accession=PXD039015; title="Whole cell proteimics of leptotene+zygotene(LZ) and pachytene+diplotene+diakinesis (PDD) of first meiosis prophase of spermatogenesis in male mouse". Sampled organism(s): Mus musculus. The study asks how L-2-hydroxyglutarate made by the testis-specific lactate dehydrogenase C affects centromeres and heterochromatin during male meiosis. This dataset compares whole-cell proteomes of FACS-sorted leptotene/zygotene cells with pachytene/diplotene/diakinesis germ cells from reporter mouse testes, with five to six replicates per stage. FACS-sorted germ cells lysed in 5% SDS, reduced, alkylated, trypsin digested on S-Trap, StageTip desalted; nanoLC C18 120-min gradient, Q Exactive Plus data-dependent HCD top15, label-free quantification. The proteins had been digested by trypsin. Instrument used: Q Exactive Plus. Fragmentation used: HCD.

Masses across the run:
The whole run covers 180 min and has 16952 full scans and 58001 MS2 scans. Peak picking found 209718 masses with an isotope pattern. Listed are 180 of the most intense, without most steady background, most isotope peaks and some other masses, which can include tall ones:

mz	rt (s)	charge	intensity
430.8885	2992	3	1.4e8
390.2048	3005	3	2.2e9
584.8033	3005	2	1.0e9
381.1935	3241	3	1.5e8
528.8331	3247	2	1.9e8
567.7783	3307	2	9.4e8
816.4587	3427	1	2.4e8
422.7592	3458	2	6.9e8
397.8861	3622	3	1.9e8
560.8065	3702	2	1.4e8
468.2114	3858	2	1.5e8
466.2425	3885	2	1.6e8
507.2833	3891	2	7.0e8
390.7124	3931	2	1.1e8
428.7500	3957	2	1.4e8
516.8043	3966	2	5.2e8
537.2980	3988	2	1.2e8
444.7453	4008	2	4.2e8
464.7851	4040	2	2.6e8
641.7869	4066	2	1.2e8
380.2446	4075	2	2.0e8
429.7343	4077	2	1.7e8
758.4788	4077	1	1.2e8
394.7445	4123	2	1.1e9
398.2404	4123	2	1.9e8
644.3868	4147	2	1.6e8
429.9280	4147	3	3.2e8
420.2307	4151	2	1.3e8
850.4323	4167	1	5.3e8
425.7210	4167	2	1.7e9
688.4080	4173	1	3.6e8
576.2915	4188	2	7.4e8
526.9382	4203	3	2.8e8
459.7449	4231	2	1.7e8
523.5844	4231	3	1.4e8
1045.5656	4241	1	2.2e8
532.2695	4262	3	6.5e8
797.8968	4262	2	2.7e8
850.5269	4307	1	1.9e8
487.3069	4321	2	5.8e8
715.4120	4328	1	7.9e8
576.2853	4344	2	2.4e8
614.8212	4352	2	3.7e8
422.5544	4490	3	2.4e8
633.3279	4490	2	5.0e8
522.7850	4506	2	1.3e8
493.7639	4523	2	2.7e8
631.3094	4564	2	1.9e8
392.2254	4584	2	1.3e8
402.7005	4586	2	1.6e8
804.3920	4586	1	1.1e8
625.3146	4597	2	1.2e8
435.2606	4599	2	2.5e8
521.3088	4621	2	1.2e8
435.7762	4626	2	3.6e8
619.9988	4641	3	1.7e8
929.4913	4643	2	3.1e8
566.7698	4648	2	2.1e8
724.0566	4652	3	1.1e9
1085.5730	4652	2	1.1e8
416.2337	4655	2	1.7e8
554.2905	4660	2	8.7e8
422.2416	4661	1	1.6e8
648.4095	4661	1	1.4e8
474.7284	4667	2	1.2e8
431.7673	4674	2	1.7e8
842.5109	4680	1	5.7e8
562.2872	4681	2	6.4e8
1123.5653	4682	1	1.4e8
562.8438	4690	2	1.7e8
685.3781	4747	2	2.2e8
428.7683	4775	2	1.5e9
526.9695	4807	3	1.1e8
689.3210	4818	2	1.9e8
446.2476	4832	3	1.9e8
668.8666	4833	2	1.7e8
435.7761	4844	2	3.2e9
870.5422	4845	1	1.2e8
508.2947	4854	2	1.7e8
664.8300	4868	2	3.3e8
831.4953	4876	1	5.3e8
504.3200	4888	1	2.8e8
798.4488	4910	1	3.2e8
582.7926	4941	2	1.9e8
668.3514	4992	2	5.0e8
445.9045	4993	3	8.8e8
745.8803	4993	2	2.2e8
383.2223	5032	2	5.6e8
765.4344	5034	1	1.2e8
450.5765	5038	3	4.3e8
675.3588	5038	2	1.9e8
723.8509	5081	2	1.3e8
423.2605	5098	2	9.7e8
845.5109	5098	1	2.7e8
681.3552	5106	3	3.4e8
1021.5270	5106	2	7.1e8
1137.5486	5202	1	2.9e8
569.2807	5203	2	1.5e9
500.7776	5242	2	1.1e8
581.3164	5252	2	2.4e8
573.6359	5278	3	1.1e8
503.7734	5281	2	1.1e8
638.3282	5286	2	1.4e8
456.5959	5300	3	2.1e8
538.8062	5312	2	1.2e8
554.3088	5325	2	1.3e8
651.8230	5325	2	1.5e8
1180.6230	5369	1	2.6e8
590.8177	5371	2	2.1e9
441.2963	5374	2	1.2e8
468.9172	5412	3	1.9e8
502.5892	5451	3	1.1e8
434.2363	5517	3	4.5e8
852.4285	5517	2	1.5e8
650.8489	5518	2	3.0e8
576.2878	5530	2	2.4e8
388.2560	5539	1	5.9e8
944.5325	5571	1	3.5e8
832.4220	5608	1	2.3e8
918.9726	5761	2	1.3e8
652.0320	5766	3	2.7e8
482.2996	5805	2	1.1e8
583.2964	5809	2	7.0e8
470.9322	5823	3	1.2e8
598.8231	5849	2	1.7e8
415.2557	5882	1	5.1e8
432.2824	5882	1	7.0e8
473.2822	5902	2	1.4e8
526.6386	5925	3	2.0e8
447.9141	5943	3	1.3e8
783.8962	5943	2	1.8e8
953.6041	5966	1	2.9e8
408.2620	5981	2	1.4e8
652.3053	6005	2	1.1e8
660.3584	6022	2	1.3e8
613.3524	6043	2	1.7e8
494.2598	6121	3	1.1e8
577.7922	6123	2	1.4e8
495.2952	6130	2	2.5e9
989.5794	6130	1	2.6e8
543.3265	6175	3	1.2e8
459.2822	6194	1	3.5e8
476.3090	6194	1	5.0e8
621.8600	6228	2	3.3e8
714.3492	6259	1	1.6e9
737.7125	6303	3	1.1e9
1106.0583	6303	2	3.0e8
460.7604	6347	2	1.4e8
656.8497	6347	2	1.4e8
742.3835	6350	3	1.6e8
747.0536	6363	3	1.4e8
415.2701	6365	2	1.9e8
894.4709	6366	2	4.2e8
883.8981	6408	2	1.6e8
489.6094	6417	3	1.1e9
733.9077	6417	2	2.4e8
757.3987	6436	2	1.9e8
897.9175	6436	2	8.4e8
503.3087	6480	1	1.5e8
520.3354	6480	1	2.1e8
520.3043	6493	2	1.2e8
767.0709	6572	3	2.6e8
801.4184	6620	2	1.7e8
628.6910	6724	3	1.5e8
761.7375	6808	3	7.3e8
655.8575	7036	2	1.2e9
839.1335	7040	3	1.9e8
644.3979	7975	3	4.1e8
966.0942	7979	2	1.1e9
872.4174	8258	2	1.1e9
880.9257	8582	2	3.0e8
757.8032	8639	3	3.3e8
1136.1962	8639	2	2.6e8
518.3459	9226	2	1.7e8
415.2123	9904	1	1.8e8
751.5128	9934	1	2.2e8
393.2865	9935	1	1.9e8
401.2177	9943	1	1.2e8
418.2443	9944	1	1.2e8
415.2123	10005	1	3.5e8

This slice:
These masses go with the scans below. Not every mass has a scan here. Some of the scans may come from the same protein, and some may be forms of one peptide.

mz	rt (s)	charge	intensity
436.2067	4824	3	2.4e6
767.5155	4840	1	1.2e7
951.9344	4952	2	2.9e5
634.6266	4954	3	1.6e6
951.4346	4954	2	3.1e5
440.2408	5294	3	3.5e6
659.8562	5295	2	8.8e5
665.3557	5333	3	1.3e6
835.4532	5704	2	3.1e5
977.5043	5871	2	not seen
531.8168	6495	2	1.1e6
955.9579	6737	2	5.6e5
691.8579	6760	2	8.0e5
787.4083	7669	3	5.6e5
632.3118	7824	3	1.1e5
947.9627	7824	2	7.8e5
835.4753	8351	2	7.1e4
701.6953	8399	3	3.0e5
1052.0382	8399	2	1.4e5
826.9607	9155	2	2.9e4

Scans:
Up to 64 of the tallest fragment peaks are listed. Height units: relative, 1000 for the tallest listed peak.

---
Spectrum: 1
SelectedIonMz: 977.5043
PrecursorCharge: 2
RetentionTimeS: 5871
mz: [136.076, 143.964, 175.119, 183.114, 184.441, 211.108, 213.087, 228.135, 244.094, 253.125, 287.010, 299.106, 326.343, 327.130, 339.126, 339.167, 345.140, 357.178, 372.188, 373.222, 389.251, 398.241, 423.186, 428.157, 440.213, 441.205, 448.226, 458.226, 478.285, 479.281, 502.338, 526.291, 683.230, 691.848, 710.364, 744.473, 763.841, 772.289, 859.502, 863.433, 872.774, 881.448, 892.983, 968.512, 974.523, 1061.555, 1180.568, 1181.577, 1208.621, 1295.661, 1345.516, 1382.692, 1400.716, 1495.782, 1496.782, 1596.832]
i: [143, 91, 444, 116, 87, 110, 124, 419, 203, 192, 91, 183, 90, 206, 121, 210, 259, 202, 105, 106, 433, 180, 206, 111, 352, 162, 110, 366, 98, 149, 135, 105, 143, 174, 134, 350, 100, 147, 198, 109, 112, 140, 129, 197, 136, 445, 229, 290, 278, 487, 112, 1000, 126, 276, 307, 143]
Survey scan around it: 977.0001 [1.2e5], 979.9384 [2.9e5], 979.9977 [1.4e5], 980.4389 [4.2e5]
Candidate: LNETLSSFSDDNKITIR as its M+1 isotope
Certainty: almost certain, 99%
Fragment annotation: 175.119 y1; 211.108 b2-NH3; 228.135 b2; 244.094 internal NE; 327.130 internal NET-H2O; 339.167 b3-H2O; 345.140 internal NET; 357.178 b3; 389.251 y3; 440.213 b4-H2O; 458.226 b4; 502.338 y4; 691.848 y12²⁺; 744.473 y6; 859.502 y7; 863.433 y15²⁺; 974.523 y8; 1061.555 y9; 1208.621 y10; 1295.661 y11; 1382.692 y12; 1495.782 y13; 1496.782 y13 iso1; 1596.832 y14

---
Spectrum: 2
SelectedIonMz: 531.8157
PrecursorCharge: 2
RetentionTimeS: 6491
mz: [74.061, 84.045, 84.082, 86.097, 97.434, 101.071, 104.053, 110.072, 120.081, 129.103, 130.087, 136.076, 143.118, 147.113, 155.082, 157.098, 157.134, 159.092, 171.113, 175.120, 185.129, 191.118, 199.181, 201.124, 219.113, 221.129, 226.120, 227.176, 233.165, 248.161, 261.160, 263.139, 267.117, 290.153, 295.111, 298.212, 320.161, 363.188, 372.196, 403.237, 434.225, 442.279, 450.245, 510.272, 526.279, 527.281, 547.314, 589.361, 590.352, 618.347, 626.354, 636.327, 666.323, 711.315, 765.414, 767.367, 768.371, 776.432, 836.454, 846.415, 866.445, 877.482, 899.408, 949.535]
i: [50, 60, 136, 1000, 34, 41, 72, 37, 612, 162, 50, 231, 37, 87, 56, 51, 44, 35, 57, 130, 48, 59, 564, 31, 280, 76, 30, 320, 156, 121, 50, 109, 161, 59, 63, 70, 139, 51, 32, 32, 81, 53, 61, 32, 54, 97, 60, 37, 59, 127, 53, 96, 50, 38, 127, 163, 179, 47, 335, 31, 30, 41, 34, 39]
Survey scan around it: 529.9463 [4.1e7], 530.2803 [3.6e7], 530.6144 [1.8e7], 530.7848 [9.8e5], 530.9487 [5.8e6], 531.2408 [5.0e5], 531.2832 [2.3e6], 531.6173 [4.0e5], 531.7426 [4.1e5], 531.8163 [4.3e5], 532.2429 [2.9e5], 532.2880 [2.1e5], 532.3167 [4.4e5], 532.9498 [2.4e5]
Candidate: LLAFALADTK
Certainty: almost certain, 99%
Fragment annotation: 74.061 imm. T; 84.082 imm. K-NH3; 86.097 imm. L/I; 120.081 imm. F; 129.103 y1-H2O; 130.087 y1-NH3; 147.113 y1; 157.134 internal LA-CO; 185.129 internal LA; 191.118 internal AF-CO; 199.181 a2; 219.113 internal AF; 227.176 b2; 248.161 y2; 290.153 internal AFA; 298.212 b3; 363.188 y3; 403.237 internal LAFA; 434.225 y4; 547.314 y5; 618.347 y6; 765.414 y7; 836.454 y8; 949.535 y9

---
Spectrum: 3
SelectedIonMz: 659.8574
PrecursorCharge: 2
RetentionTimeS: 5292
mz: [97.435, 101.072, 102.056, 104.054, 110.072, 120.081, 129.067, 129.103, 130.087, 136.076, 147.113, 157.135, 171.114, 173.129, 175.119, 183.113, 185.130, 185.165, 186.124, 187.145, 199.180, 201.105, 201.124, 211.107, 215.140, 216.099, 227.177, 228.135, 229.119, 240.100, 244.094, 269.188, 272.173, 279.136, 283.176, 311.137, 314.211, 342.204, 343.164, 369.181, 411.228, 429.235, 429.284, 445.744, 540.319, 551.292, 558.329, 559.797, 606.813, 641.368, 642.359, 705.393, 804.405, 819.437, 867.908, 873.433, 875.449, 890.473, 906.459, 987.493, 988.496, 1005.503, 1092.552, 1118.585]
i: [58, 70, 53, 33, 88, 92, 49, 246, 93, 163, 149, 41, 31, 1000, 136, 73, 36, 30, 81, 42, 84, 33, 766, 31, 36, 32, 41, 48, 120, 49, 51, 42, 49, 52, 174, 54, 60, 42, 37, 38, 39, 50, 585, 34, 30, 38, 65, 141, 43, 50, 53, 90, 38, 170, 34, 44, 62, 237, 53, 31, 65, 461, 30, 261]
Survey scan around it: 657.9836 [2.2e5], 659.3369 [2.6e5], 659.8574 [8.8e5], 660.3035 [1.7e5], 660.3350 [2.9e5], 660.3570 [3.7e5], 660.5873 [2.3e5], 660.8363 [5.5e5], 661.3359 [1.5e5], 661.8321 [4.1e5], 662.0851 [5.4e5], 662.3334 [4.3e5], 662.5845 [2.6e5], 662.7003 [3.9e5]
Candidate: SLLDANFEPGKK
Certainty: almost certain, 99%
Fragment annotation: 102.056 imm. E; 120.081 imm. F; 129.103 y1-H2O; 130.087 y1-NH3; 147.113 y1; 173.129 a2; 183.113 b2-H2O; 186.124 internal GK; 199.180 internal LL-CO; 201.124 b2; 227.177 internal LL; 229.119 internal LD; 283.176 internal PGK; 314.211 b3; 342.204 internal LLD; 411.228 b4-H2O; 429.235 b4; 429.284 y4; 445.744 y8²⁺; 540.319 y5-H2O; 558.329 y5; 559.797 y10²⁺; 705.393 y6; 819.437 y7; 890.473 y8; 1005.503 y9; 1118.585 y10

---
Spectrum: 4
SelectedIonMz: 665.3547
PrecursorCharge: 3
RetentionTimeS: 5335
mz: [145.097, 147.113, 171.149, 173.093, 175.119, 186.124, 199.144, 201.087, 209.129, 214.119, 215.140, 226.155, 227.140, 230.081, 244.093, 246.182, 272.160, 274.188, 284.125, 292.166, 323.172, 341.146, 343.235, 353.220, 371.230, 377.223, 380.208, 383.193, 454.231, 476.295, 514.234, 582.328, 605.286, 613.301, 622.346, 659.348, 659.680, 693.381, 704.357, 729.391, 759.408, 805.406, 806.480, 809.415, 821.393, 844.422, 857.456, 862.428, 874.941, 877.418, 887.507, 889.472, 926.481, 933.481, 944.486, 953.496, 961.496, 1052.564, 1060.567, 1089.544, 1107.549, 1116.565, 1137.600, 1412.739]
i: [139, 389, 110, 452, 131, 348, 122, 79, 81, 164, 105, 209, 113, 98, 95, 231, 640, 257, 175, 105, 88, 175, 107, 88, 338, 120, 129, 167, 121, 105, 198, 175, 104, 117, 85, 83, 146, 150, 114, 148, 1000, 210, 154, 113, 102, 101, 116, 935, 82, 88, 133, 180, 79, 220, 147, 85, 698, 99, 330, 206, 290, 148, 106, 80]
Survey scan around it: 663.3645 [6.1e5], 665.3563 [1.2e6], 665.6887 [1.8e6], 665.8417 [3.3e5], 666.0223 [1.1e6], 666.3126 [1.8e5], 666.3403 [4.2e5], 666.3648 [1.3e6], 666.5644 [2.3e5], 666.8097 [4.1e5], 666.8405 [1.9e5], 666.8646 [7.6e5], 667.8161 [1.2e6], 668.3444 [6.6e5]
Candidate: KPDQIFQSYKPGEVMVK
Certainty: almost certain, 99%
Fragment annotation: 147.113 y1; 209.129 b2-NH3; 226.155 b2; 246.182 y2; 284.125 internal PGE; 323.172 b3-H2O; 341.146 internal PDQ; 377.223 y3; 380.208 y7²⁺; 383.193 internal PGEV; 454.231 internal PDQI; 476.295 y4; 514.234 internal PGEVM; 582.328 b5; 613.301 internal PGEVMV; 659.348 precursor-H2O³⁺; 659.680 precursor-NH3³⁺; 729.391 b6; 759.408 y7; 809.415 b14²⁺; 857.456 b7; 874.941 b15²⁺; 887.507 y8; 926.481 b8-H2O; 933.481 y16²⁺; 944.486 b8; 1089.544 b9-H2O; 1107.549 b9; 1137.600 y10; 1412.739 y12

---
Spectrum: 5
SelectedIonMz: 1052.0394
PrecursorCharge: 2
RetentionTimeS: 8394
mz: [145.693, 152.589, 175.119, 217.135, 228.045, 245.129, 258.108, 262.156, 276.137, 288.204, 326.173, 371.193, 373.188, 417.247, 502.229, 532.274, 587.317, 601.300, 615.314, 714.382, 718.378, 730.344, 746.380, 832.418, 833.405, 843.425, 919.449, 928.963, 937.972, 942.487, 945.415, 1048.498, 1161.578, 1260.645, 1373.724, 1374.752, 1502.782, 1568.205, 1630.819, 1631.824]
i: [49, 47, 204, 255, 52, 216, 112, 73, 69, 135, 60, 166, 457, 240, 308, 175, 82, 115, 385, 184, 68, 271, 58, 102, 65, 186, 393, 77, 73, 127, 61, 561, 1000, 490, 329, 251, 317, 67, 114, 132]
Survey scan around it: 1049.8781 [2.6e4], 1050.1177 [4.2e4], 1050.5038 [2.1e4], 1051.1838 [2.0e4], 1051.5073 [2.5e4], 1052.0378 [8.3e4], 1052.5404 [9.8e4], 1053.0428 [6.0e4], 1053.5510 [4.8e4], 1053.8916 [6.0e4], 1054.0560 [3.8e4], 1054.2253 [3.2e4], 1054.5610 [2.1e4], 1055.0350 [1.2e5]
Candidate: LDPFQELVLESNSVDELR
Certainty: almost certain, 99%
Fragment annotation: 175.119 y1; 217.135 internal PF-CO; 245.129 internal PF; 258.108 internal QE; 276.137 internal FQ; 288.204 y2; 326.173 b3; 371.193 internal QEL; 373.188 internal PFQ; 417.247 y3; 502.229 internal PFQE; 532.274 y4; 601.300 b5; 615.314 internal PFQEL; 714.382 internal PFQELV; 718.378 y6; 730.344 b6; 832.418 y7; 843.425 b7; 919.449 y8; 937.972 y16²⁺; 942.487 b8; 1048.498 y9; 1161.578 y10; 1260.645 y11; 1373.724 y12; 1502.782 y13; 1630.819 y14; 1631.824 y14 iso1

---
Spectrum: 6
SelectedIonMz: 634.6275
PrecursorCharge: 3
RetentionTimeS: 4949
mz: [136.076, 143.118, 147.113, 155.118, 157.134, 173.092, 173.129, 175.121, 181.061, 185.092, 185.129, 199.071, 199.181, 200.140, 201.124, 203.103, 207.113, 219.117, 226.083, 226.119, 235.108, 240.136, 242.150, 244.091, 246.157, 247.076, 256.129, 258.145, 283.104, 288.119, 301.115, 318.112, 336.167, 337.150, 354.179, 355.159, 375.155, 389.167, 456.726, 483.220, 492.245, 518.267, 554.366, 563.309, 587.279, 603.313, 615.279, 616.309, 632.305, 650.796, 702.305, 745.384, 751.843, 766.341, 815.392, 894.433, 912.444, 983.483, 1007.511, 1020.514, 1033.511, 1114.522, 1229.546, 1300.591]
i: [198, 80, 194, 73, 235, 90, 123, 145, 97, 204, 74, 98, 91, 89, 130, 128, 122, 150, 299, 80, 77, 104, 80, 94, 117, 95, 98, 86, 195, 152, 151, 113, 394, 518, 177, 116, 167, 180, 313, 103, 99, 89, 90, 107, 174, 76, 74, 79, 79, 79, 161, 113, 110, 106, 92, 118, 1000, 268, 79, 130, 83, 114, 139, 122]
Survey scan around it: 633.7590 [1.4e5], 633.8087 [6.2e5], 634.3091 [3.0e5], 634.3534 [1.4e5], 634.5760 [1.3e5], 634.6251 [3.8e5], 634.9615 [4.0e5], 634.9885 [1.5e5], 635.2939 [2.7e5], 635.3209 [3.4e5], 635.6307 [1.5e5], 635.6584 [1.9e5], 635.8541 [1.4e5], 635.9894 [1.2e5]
Candidate: ENGVTTADMAPLDHTSDK
Certainty: almost certain, 99%
Fragment annotation: 147.113 y1; 173.092 internal TA; 173.129 internal VT-CO; 185.092 internal TT-H2O; 201.124 internal VT; 203.103 internal TT; 226.083 b2-H2O; 240.136 internal GVT-H2O; 244.091 b2; 247.076 internal DM; 258.145 internal GVT; 283.104 b3-H2O; 288.119 internal TAD; 301.115 b3; 318.112 internal ADM; 389.167 internal TTAD; 456.726 y8²⁺; 483.220 b5-H2O; 492.245 y9²⁺; 587.279 y5; 615.279 y11²⁺; 650.796 y12²⁺; 702.305 y6; 751.843 y14²⁺; 815.392 y7; 894.433 y8-H2O; 912.444 y8; 983.483 y9; 1114.522 y10; 1229.546 y11; 1300.591 y12

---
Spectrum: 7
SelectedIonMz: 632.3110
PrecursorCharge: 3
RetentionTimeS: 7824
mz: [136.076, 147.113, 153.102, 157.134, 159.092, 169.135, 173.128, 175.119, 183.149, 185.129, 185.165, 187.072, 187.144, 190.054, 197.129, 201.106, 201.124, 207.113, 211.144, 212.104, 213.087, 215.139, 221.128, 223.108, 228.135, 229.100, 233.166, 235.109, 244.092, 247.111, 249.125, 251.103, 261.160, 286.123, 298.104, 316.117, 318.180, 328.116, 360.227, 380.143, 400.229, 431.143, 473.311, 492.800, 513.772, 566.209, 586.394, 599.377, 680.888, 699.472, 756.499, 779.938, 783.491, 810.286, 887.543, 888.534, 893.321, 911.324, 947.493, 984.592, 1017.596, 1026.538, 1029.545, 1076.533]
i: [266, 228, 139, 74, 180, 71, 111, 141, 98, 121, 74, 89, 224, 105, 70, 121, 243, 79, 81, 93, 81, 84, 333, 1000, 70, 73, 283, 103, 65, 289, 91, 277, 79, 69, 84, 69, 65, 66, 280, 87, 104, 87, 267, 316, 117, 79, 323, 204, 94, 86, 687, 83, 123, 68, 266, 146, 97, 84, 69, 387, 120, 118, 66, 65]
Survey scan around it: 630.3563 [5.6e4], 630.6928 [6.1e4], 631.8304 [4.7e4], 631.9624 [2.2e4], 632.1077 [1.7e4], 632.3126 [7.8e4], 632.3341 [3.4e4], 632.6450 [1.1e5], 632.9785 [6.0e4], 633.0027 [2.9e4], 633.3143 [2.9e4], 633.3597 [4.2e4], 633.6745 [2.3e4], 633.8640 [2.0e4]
Candidate: SYEGEEDTPMGLLLGGVK
Certainty: almost certain, 99%
Fragment annotation: 136.076 imm. Y; 147.113 y1; 187.072 internal EG; 201.106 internal PM-CO; 223.108 a2; 228.135 internal LGG; 229.100 internal PM; 251.103 b2; 286.123 internal PMG; 298.104 internal EGE-H2O; 316.117 internal EGE; 360.227 y4; 380.143 b3; 431.143 internal GEED; 473.311 y5; 492.800 y10²⁺; 566.209 b5; 586.394 y6; 699.472 y7; 756.499 y8; 810.286 b7; 887.543 y9; 893.321 b8-H2O; 911.324 b8; 984.592 y10

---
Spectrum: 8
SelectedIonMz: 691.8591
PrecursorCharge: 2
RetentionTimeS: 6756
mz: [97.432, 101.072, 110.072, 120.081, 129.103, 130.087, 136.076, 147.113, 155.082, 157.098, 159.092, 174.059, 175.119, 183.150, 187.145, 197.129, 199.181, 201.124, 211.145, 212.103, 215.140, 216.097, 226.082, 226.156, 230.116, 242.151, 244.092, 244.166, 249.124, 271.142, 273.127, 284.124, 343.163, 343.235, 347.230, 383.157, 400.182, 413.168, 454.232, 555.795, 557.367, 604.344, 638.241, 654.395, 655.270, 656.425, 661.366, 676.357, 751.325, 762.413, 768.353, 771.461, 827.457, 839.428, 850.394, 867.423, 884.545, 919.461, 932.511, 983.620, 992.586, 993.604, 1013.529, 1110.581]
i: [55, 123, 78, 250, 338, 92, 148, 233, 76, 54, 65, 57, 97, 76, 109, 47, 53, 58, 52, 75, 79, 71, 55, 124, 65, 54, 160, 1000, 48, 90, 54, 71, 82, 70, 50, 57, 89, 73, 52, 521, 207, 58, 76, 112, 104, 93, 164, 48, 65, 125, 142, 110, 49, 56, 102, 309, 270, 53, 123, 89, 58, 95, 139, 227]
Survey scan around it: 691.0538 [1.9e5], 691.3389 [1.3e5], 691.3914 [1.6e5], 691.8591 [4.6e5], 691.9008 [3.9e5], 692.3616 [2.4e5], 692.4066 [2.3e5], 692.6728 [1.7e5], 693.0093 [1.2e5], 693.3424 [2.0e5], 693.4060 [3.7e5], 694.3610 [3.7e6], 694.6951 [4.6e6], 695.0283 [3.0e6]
Candidate: [+42.0106]-MVPGEENQLVPK
Certainty: almost certain, 99%
Fragment annotation: 101.072 imm. Q; 129.103 y1-H2O; 130.087 y1-NH3; 147.113 y1; 174.059 b1; 226.156 y2-H2O; 244.166 y2; 273.127 b2; 284.124 internal PGE; 343.235 y3; 413.168 internal PGEE; 555.795 y10²⁺; 655.270 internal PGEENQ; 827.457 y7; 1013.529 y9; 1110.581 y10
Likely also present: GVNEVLDVPLTVK (2+, m/z 691.90): 157.098 b2; 271.142 b3; 347.230 y3; 400.182 b4; 557.367 y5; 771.461 y7; 884.545 y8; 983.620 y9

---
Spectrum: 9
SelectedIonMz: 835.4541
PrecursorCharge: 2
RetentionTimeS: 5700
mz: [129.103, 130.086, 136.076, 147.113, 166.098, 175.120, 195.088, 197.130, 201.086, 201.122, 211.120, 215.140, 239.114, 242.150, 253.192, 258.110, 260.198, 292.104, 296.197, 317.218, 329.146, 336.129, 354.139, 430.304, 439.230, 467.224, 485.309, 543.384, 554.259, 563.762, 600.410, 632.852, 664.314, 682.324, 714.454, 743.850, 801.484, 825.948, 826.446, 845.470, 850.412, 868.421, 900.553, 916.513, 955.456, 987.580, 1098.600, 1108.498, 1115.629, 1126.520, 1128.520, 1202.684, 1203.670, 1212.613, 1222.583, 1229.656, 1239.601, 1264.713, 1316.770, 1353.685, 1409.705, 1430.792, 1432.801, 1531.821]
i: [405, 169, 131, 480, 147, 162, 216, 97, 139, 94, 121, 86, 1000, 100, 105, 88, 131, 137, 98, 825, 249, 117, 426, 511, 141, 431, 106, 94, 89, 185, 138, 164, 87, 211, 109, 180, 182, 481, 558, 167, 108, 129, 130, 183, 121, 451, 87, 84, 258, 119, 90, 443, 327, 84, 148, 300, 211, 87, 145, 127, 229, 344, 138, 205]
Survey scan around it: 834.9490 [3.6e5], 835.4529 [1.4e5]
Candidate: HTDISQSVSNGLIGIK as its M+1 isotope
Certainty: almost certain, 99%
Fragment annotation: 129.103 y1-H2O; 130.086 y1-NH3; 147.113 y1; 201.122 internal IS; 211.120 a2; 239.114 b2; 260.198 y2; 317.218 y3; 336.129 b3-H2O; 354.139 b3; 430.304 y4; 439.230 a4; 467.224 b4; 543.384 y5; 554.259 b5; 563.762 b11²⁺; 600.410 y6; 664.314 b6-H2O; 682.324 b6; 714.454 y7; 801.484 y8; 825.948 precursor-H2O²⁺; 826.446 precursor-NH3²⁺; 850.412 b8-H2O; 868.421 b8; 900.553 y9; 955.456 b9; 987.580 y10; 1108.498 b11-H2O; 1115.629 y11; 1126.520 b11; 1202.684 y12; 1222.583 b12-NH3; 1239.601 b12; 1409.705 b14; 1430.792 y14; 1531.821 y15

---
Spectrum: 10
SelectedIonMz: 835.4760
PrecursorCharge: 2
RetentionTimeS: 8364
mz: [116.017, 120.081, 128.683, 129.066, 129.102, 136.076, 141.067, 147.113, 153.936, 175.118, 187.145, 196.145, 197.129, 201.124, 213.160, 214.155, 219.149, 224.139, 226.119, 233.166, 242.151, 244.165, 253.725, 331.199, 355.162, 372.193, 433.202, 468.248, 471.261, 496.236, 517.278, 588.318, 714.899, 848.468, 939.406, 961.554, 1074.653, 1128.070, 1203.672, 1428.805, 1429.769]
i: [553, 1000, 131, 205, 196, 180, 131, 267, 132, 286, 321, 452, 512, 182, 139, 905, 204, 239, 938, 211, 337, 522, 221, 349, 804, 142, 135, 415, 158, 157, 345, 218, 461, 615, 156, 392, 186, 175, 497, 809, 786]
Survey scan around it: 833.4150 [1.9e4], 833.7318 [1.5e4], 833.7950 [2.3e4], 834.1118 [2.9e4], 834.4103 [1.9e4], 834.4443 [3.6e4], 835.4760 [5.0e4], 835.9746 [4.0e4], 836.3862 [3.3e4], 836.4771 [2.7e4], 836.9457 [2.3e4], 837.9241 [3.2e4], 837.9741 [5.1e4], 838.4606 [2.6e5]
Candidate: QLPQEIIFLAWSPK
Certainty: almost certain, 99%
Fragment annotation: 120.081 imm. F; 129.102 y1-H2O; 147.113 y1; 214.155 a2; 224.139 b2-H2O; 226.119 internal PQ; 242.151 b2; 244.165 y2; 331.199 y3; 355.162 internal PQE; 468.248 internal LPQE; 517.278 y4; 588.318 y5; 714.899 y12²⁺; 848.468 y7; 961.554 y8; 1074.653 y9; 1203.672 y10; 1428.805 y12

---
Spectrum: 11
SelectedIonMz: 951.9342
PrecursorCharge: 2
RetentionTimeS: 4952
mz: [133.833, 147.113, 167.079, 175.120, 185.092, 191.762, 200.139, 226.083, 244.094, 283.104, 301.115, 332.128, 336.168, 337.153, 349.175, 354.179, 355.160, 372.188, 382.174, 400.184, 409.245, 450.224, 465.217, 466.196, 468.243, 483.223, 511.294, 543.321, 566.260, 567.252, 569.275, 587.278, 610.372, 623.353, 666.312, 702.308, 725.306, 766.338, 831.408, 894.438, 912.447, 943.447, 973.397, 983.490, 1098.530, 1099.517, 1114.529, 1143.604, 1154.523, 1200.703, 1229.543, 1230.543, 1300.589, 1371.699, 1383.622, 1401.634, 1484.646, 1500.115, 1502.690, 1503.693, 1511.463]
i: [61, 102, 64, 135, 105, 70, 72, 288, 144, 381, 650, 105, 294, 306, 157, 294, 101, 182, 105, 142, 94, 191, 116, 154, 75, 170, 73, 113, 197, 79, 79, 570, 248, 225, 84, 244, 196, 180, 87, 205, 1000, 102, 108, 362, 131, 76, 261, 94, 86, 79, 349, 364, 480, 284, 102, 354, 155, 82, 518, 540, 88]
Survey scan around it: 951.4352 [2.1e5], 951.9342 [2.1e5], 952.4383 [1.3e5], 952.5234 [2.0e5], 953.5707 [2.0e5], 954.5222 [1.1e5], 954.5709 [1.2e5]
Candidate: ENGVTTADMAPLDHTSDK as its M+1 isotope
Certainty: almost certain, 99%
Fragment annotation: 147.113 y1; 226.083 b2-H2O; 244.094 b2; 283.104 b3-H2O; 301.115 b3; 349.175 y3; 372.188 a4; 382.174 b4-H2O; 400.184 b4; 450.224 y4; 483.223 b5-H2O; 569.275 y5-H2O; 587.278 y5; 702.308 y6; 894.438 y8-H2O; 912.447 y8; 973.397 b10-NH3; 983.490 y9; 1114.529 y10; 1229.543 y11; 1230.543 y11 iso1; 1300.589 y12; 1383.622 y13-H2O; 1401.634 y13; 1502.690 y14; 1503.693 y14 iso1

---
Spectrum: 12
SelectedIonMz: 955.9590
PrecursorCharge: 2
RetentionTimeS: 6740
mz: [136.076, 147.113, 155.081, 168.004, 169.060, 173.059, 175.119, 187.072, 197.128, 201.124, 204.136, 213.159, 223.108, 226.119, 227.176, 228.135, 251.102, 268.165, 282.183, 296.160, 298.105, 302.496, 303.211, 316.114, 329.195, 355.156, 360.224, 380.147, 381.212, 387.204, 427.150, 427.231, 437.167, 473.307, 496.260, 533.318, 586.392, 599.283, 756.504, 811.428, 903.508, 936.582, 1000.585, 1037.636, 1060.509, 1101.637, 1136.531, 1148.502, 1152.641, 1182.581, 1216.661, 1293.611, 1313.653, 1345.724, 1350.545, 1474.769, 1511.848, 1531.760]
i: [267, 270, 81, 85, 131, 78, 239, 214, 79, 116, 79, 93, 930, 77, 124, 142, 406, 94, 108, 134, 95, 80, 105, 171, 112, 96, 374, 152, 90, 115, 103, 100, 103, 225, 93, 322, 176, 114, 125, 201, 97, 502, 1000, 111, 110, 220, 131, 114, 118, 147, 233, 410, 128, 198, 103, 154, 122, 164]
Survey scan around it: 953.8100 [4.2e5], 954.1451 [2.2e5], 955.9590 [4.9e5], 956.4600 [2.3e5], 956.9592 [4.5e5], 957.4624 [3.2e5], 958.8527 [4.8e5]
Compared with scan 7, the neutral mass is about 15.99 Da heavier. Recurring here: scan 7's b2, b3, y1, y4, y5, y6 and y8. Moved by the same mass: scan 7's y10 to 1000.585.
Candidate: SYEGEEDTPM[+15.9949]GLLLGGVK
Certainty: almost certain, 99%
Fragment annotation: 136.076 imm. Y; 147.113 y1; 169.060 internal EG-H2O; 187.072 internal EG; 223.108 a2; 227.176 internal LL; 228.135 internal LGG; 251.102 b2; 298.105 internal EGE-H2O; 316.114 internal EGE; 360.224 y4; 380.147 b3; 437.167 b4; 473.307 y5; 586.392 y6; 756.504 y8; 936.582 y10-CH4SO; 1000.585 y10; 1037.636 y11-CH4SO; 1101.637 y11; 1216.661 y12; 1345.724 y13; 1474.769 y14; 1531.760 y15

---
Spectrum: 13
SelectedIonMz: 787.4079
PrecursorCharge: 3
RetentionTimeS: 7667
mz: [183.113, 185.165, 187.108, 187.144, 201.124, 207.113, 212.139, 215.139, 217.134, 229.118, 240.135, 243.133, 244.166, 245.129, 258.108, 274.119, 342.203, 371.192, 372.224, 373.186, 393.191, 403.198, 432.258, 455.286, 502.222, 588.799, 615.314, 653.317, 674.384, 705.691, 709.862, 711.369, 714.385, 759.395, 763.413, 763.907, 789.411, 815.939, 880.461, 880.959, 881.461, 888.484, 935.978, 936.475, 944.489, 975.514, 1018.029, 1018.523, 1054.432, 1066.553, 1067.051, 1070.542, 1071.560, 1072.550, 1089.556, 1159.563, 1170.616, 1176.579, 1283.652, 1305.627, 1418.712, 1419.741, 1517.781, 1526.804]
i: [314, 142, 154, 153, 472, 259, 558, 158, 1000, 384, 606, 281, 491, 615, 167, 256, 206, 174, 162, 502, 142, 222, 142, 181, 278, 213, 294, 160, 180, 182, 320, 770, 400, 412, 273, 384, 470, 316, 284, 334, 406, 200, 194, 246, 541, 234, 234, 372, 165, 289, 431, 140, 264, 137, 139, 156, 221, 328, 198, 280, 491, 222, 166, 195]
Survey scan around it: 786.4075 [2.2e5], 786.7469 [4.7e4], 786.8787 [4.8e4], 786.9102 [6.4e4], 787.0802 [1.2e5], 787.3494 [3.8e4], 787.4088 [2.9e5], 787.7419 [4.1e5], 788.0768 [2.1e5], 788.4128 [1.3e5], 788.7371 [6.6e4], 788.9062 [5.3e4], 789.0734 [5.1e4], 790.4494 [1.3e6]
Against scan 5, the neutral mass is about 257.14 Da heavier. Moved by the same mass: scan 5's y1 to 432.258 (y3 here), y3 to 674.384 (y5 here), y4 to 789.411 (y6 here), y6 to 975.514 (y8 here), y7 to 1089.556 (y9 here).
Candidate: LDPFQELVLESNSVDELREK
Certainty: almost certain, 99%
Fragment annotation: 201.124 a2; 229.118 b2; 342.203 internal ELV; 371.192 internal QEL; 373.186 internal PFQ; 432.258 y3; 455.286 internal ELVL; 588.799 y10²⁺; 615.314 internal PFQEL; 653.317 y11²⁺; 674.384 y5; 709.862 y12²⁺; 711.369 y18³⁺; 714.385 internal PFQELV; 759.395 y13²⁺; 789.411 y6; 815.939 y14²⁺; 880.461 y15²⁺; 880.959 y15²⁺ iso1; 881.461 y15²⁺ iso2; 888.484 y7; 935.978 y16-NH3²⁺; 936.475 y16-NH3²⁺ iso1; 944.489 y16²⁺; 975.514 y8; 1018.029 y17²⁺; 1018.523 y17²⁺ iso1; 1066.553 y18²⁺; 1067.051 y18²⁺ iso1; 1089.556 y9; 1159.563 y10-NH3; 1176.579 y10; 1305.627 y11; 1418.712 y12; 1517.781 y13

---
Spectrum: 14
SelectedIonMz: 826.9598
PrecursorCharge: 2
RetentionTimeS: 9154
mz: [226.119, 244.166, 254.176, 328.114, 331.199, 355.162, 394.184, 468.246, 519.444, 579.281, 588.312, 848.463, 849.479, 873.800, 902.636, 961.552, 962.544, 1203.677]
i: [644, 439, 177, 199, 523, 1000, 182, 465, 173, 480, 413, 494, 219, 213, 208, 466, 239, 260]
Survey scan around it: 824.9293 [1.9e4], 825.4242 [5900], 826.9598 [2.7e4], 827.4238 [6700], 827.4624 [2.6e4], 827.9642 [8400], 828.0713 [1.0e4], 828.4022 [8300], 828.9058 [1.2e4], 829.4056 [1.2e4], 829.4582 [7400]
Relative to scan 10, the neutral mass is about 17.03 Da lighter. The peaks in common include scan 10's y2, y3, y5, y7, y8 and y10.
Candidate: [-17.0265]-QLPQEIIFLAWSPK
Certainty: almost certain, 99%
Fragment annotation: 226.119 internal PQ; 244.166 y2; 331.199 y3; 355.162 internal PQE; 468.246 internal LPQE; 579.281 b5; 588.312 y5; 848.463 y7; 961.552 y8; 1203.677 y10

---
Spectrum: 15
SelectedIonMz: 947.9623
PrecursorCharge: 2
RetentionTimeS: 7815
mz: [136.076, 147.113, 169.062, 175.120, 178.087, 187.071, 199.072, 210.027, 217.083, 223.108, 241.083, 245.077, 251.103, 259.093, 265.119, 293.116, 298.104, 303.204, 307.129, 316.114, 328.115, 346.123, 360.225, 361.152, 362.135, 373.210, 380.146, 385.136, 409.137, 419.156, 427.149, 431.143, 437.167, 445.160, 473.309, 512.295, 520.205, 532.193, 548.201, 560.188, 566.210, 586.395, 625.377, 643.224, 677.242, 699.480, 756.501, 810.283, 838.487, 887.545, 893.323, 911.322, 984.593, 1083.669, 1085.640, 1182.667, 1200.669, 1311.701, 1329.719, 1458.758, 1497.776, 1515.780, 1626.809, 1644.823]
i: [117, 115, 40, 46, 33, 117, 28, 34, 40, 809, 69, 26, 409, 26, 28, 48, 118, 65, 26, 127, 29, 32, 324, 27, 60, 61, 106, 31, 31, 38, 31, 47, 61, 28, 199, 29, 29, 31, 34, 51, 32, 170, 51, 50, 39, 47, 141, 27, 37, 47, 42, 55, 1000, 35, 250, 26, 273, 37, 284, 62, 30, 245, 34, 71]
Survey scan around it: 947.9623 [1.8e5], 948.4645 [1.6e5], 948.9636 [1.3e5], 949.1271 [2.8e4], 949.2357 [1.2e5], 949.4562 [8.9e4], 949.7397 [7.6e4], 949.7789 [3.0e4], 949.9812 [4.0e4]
The same neutral mass as scan 7, in a different charge state and at about the same time. The peaks in common include scan 7's y1, y4, y5, y6, y7, y8, y9 and y10.
Candidate: SYEGEEDTPMGLLLGGVK
Certainty: almost certain, 99%
Fragment annotation: 136.076 imm. Y; 147.113 y1; 169.062 internal EG-H2O; 187.071 internal EG; 199.072 internal DT-H2O; 217.083 internal DT; 223.108 a2; 241.083 internal EE-H2O; 245.077 internal ED; 251.103 b2; 259.093 internal EE; 265.119 internal YE-CO; 293.116 internal YE; 298.104 internal EGE-H2O; 303.204 y3; 316.114 internal EGE; 328.115 internal EDT-H2O; 346.123 internal EDT; 360.225 y4; 362.135 b3-H2O; 380.146 b3; 419.156 b4-H2O; 431.143 internal GEED; 437.167 b4; 445.160 internal EGEE; 473.309 y5; 512.295 internal PMGLL; 548.201 b5-H2O; 566.210 b5; 586.395 y6; 625.377 internal PMGLLL; 677.242 b6-H2O; 699.480 y7; 756.501 y8; 810.283 b7; 887.545 y9; 893.323 b8-H2O; 911.322 b8; 984.593 y10; 1085.640 y11; 1182.667 y12-H2O; 1200.669 y12; 1311.701 y13-H2O; 1329.719 y13; 1458.758 y14; 1497.776 y15-H2O; 1515.780 y15; 1626.809 y16-H2O; 1644.823 y16

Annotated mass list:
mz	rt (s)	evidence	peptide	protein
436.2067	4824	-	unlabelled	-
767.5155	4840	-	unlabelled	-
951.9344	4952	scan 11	ENGVTTADMAPLDHTSDK as its M+1 isotope	Usp47
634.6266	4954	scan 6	ENGVTTADMAPLDHTSDK	Usp47
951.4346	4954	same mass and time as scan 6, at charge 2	ENGVTTADMAPLDHTSDK	Usp47
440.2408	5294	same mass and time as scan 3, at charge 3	SLLDANFEPGKK	Usp47
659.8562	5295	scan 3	SLLDANFEPGKK	Usp47
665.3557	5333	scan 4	KPDQIFQSYKPGEVMVK	Usp47
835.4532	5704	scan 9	HTDISQSVSNGLIGIK as its M+1 isotope	Anapc4
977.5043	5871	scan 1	LNETLSSFSDDNKITIR as its M+1 isotope	Usp47
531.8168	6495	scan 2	LLAFALADTK	Anapc4
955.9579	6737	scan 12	SYEGEEDTPM[+15.9949]GLLLGGVK	Usp47
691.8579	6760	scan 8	[+42.0106]-MVPGEENQLVPK	Usp47
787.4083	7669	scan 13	LDPFQELVLESNSVDELREK	Usp47
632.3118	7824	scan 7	SYEGEEDTPMGLLLGGVK	Usp47
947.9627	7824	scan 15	SYEGEEDTPMGLLLGGVK	Usp47
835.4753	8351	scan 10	QLPQEIIFLAWSPK	Anapc4
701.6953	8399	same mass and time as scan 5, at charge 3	LDPFQELVLESNSVDELR	Usp47
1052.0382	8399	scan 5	LDPFQELVLESNSVDELR	Usp47
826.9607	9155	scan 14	[-17.0265]-QLPQEIIFLAWSPK	Anapc4

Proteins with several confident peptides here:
- Scans 1, 3, 4, 5, 6, 7, 8, 11, 12, 13 and 15: 8 peptides of Ubiquitin carboxyl-terminal hydrolase 47 (Usp47, Q8BY87). These scans cover residues 1-12, 93-122, 671-688, 701-717, 1098-1114 and 1240-1259 of its 1376 residues.
- Scans 2, 9, 10 and 14: 3 peptides of Anaphase-promoting complex subunit 4 (Anapc4, Q91W96). These scans cover residues 18-31, 79-88 and 604-619 of its 807 residues.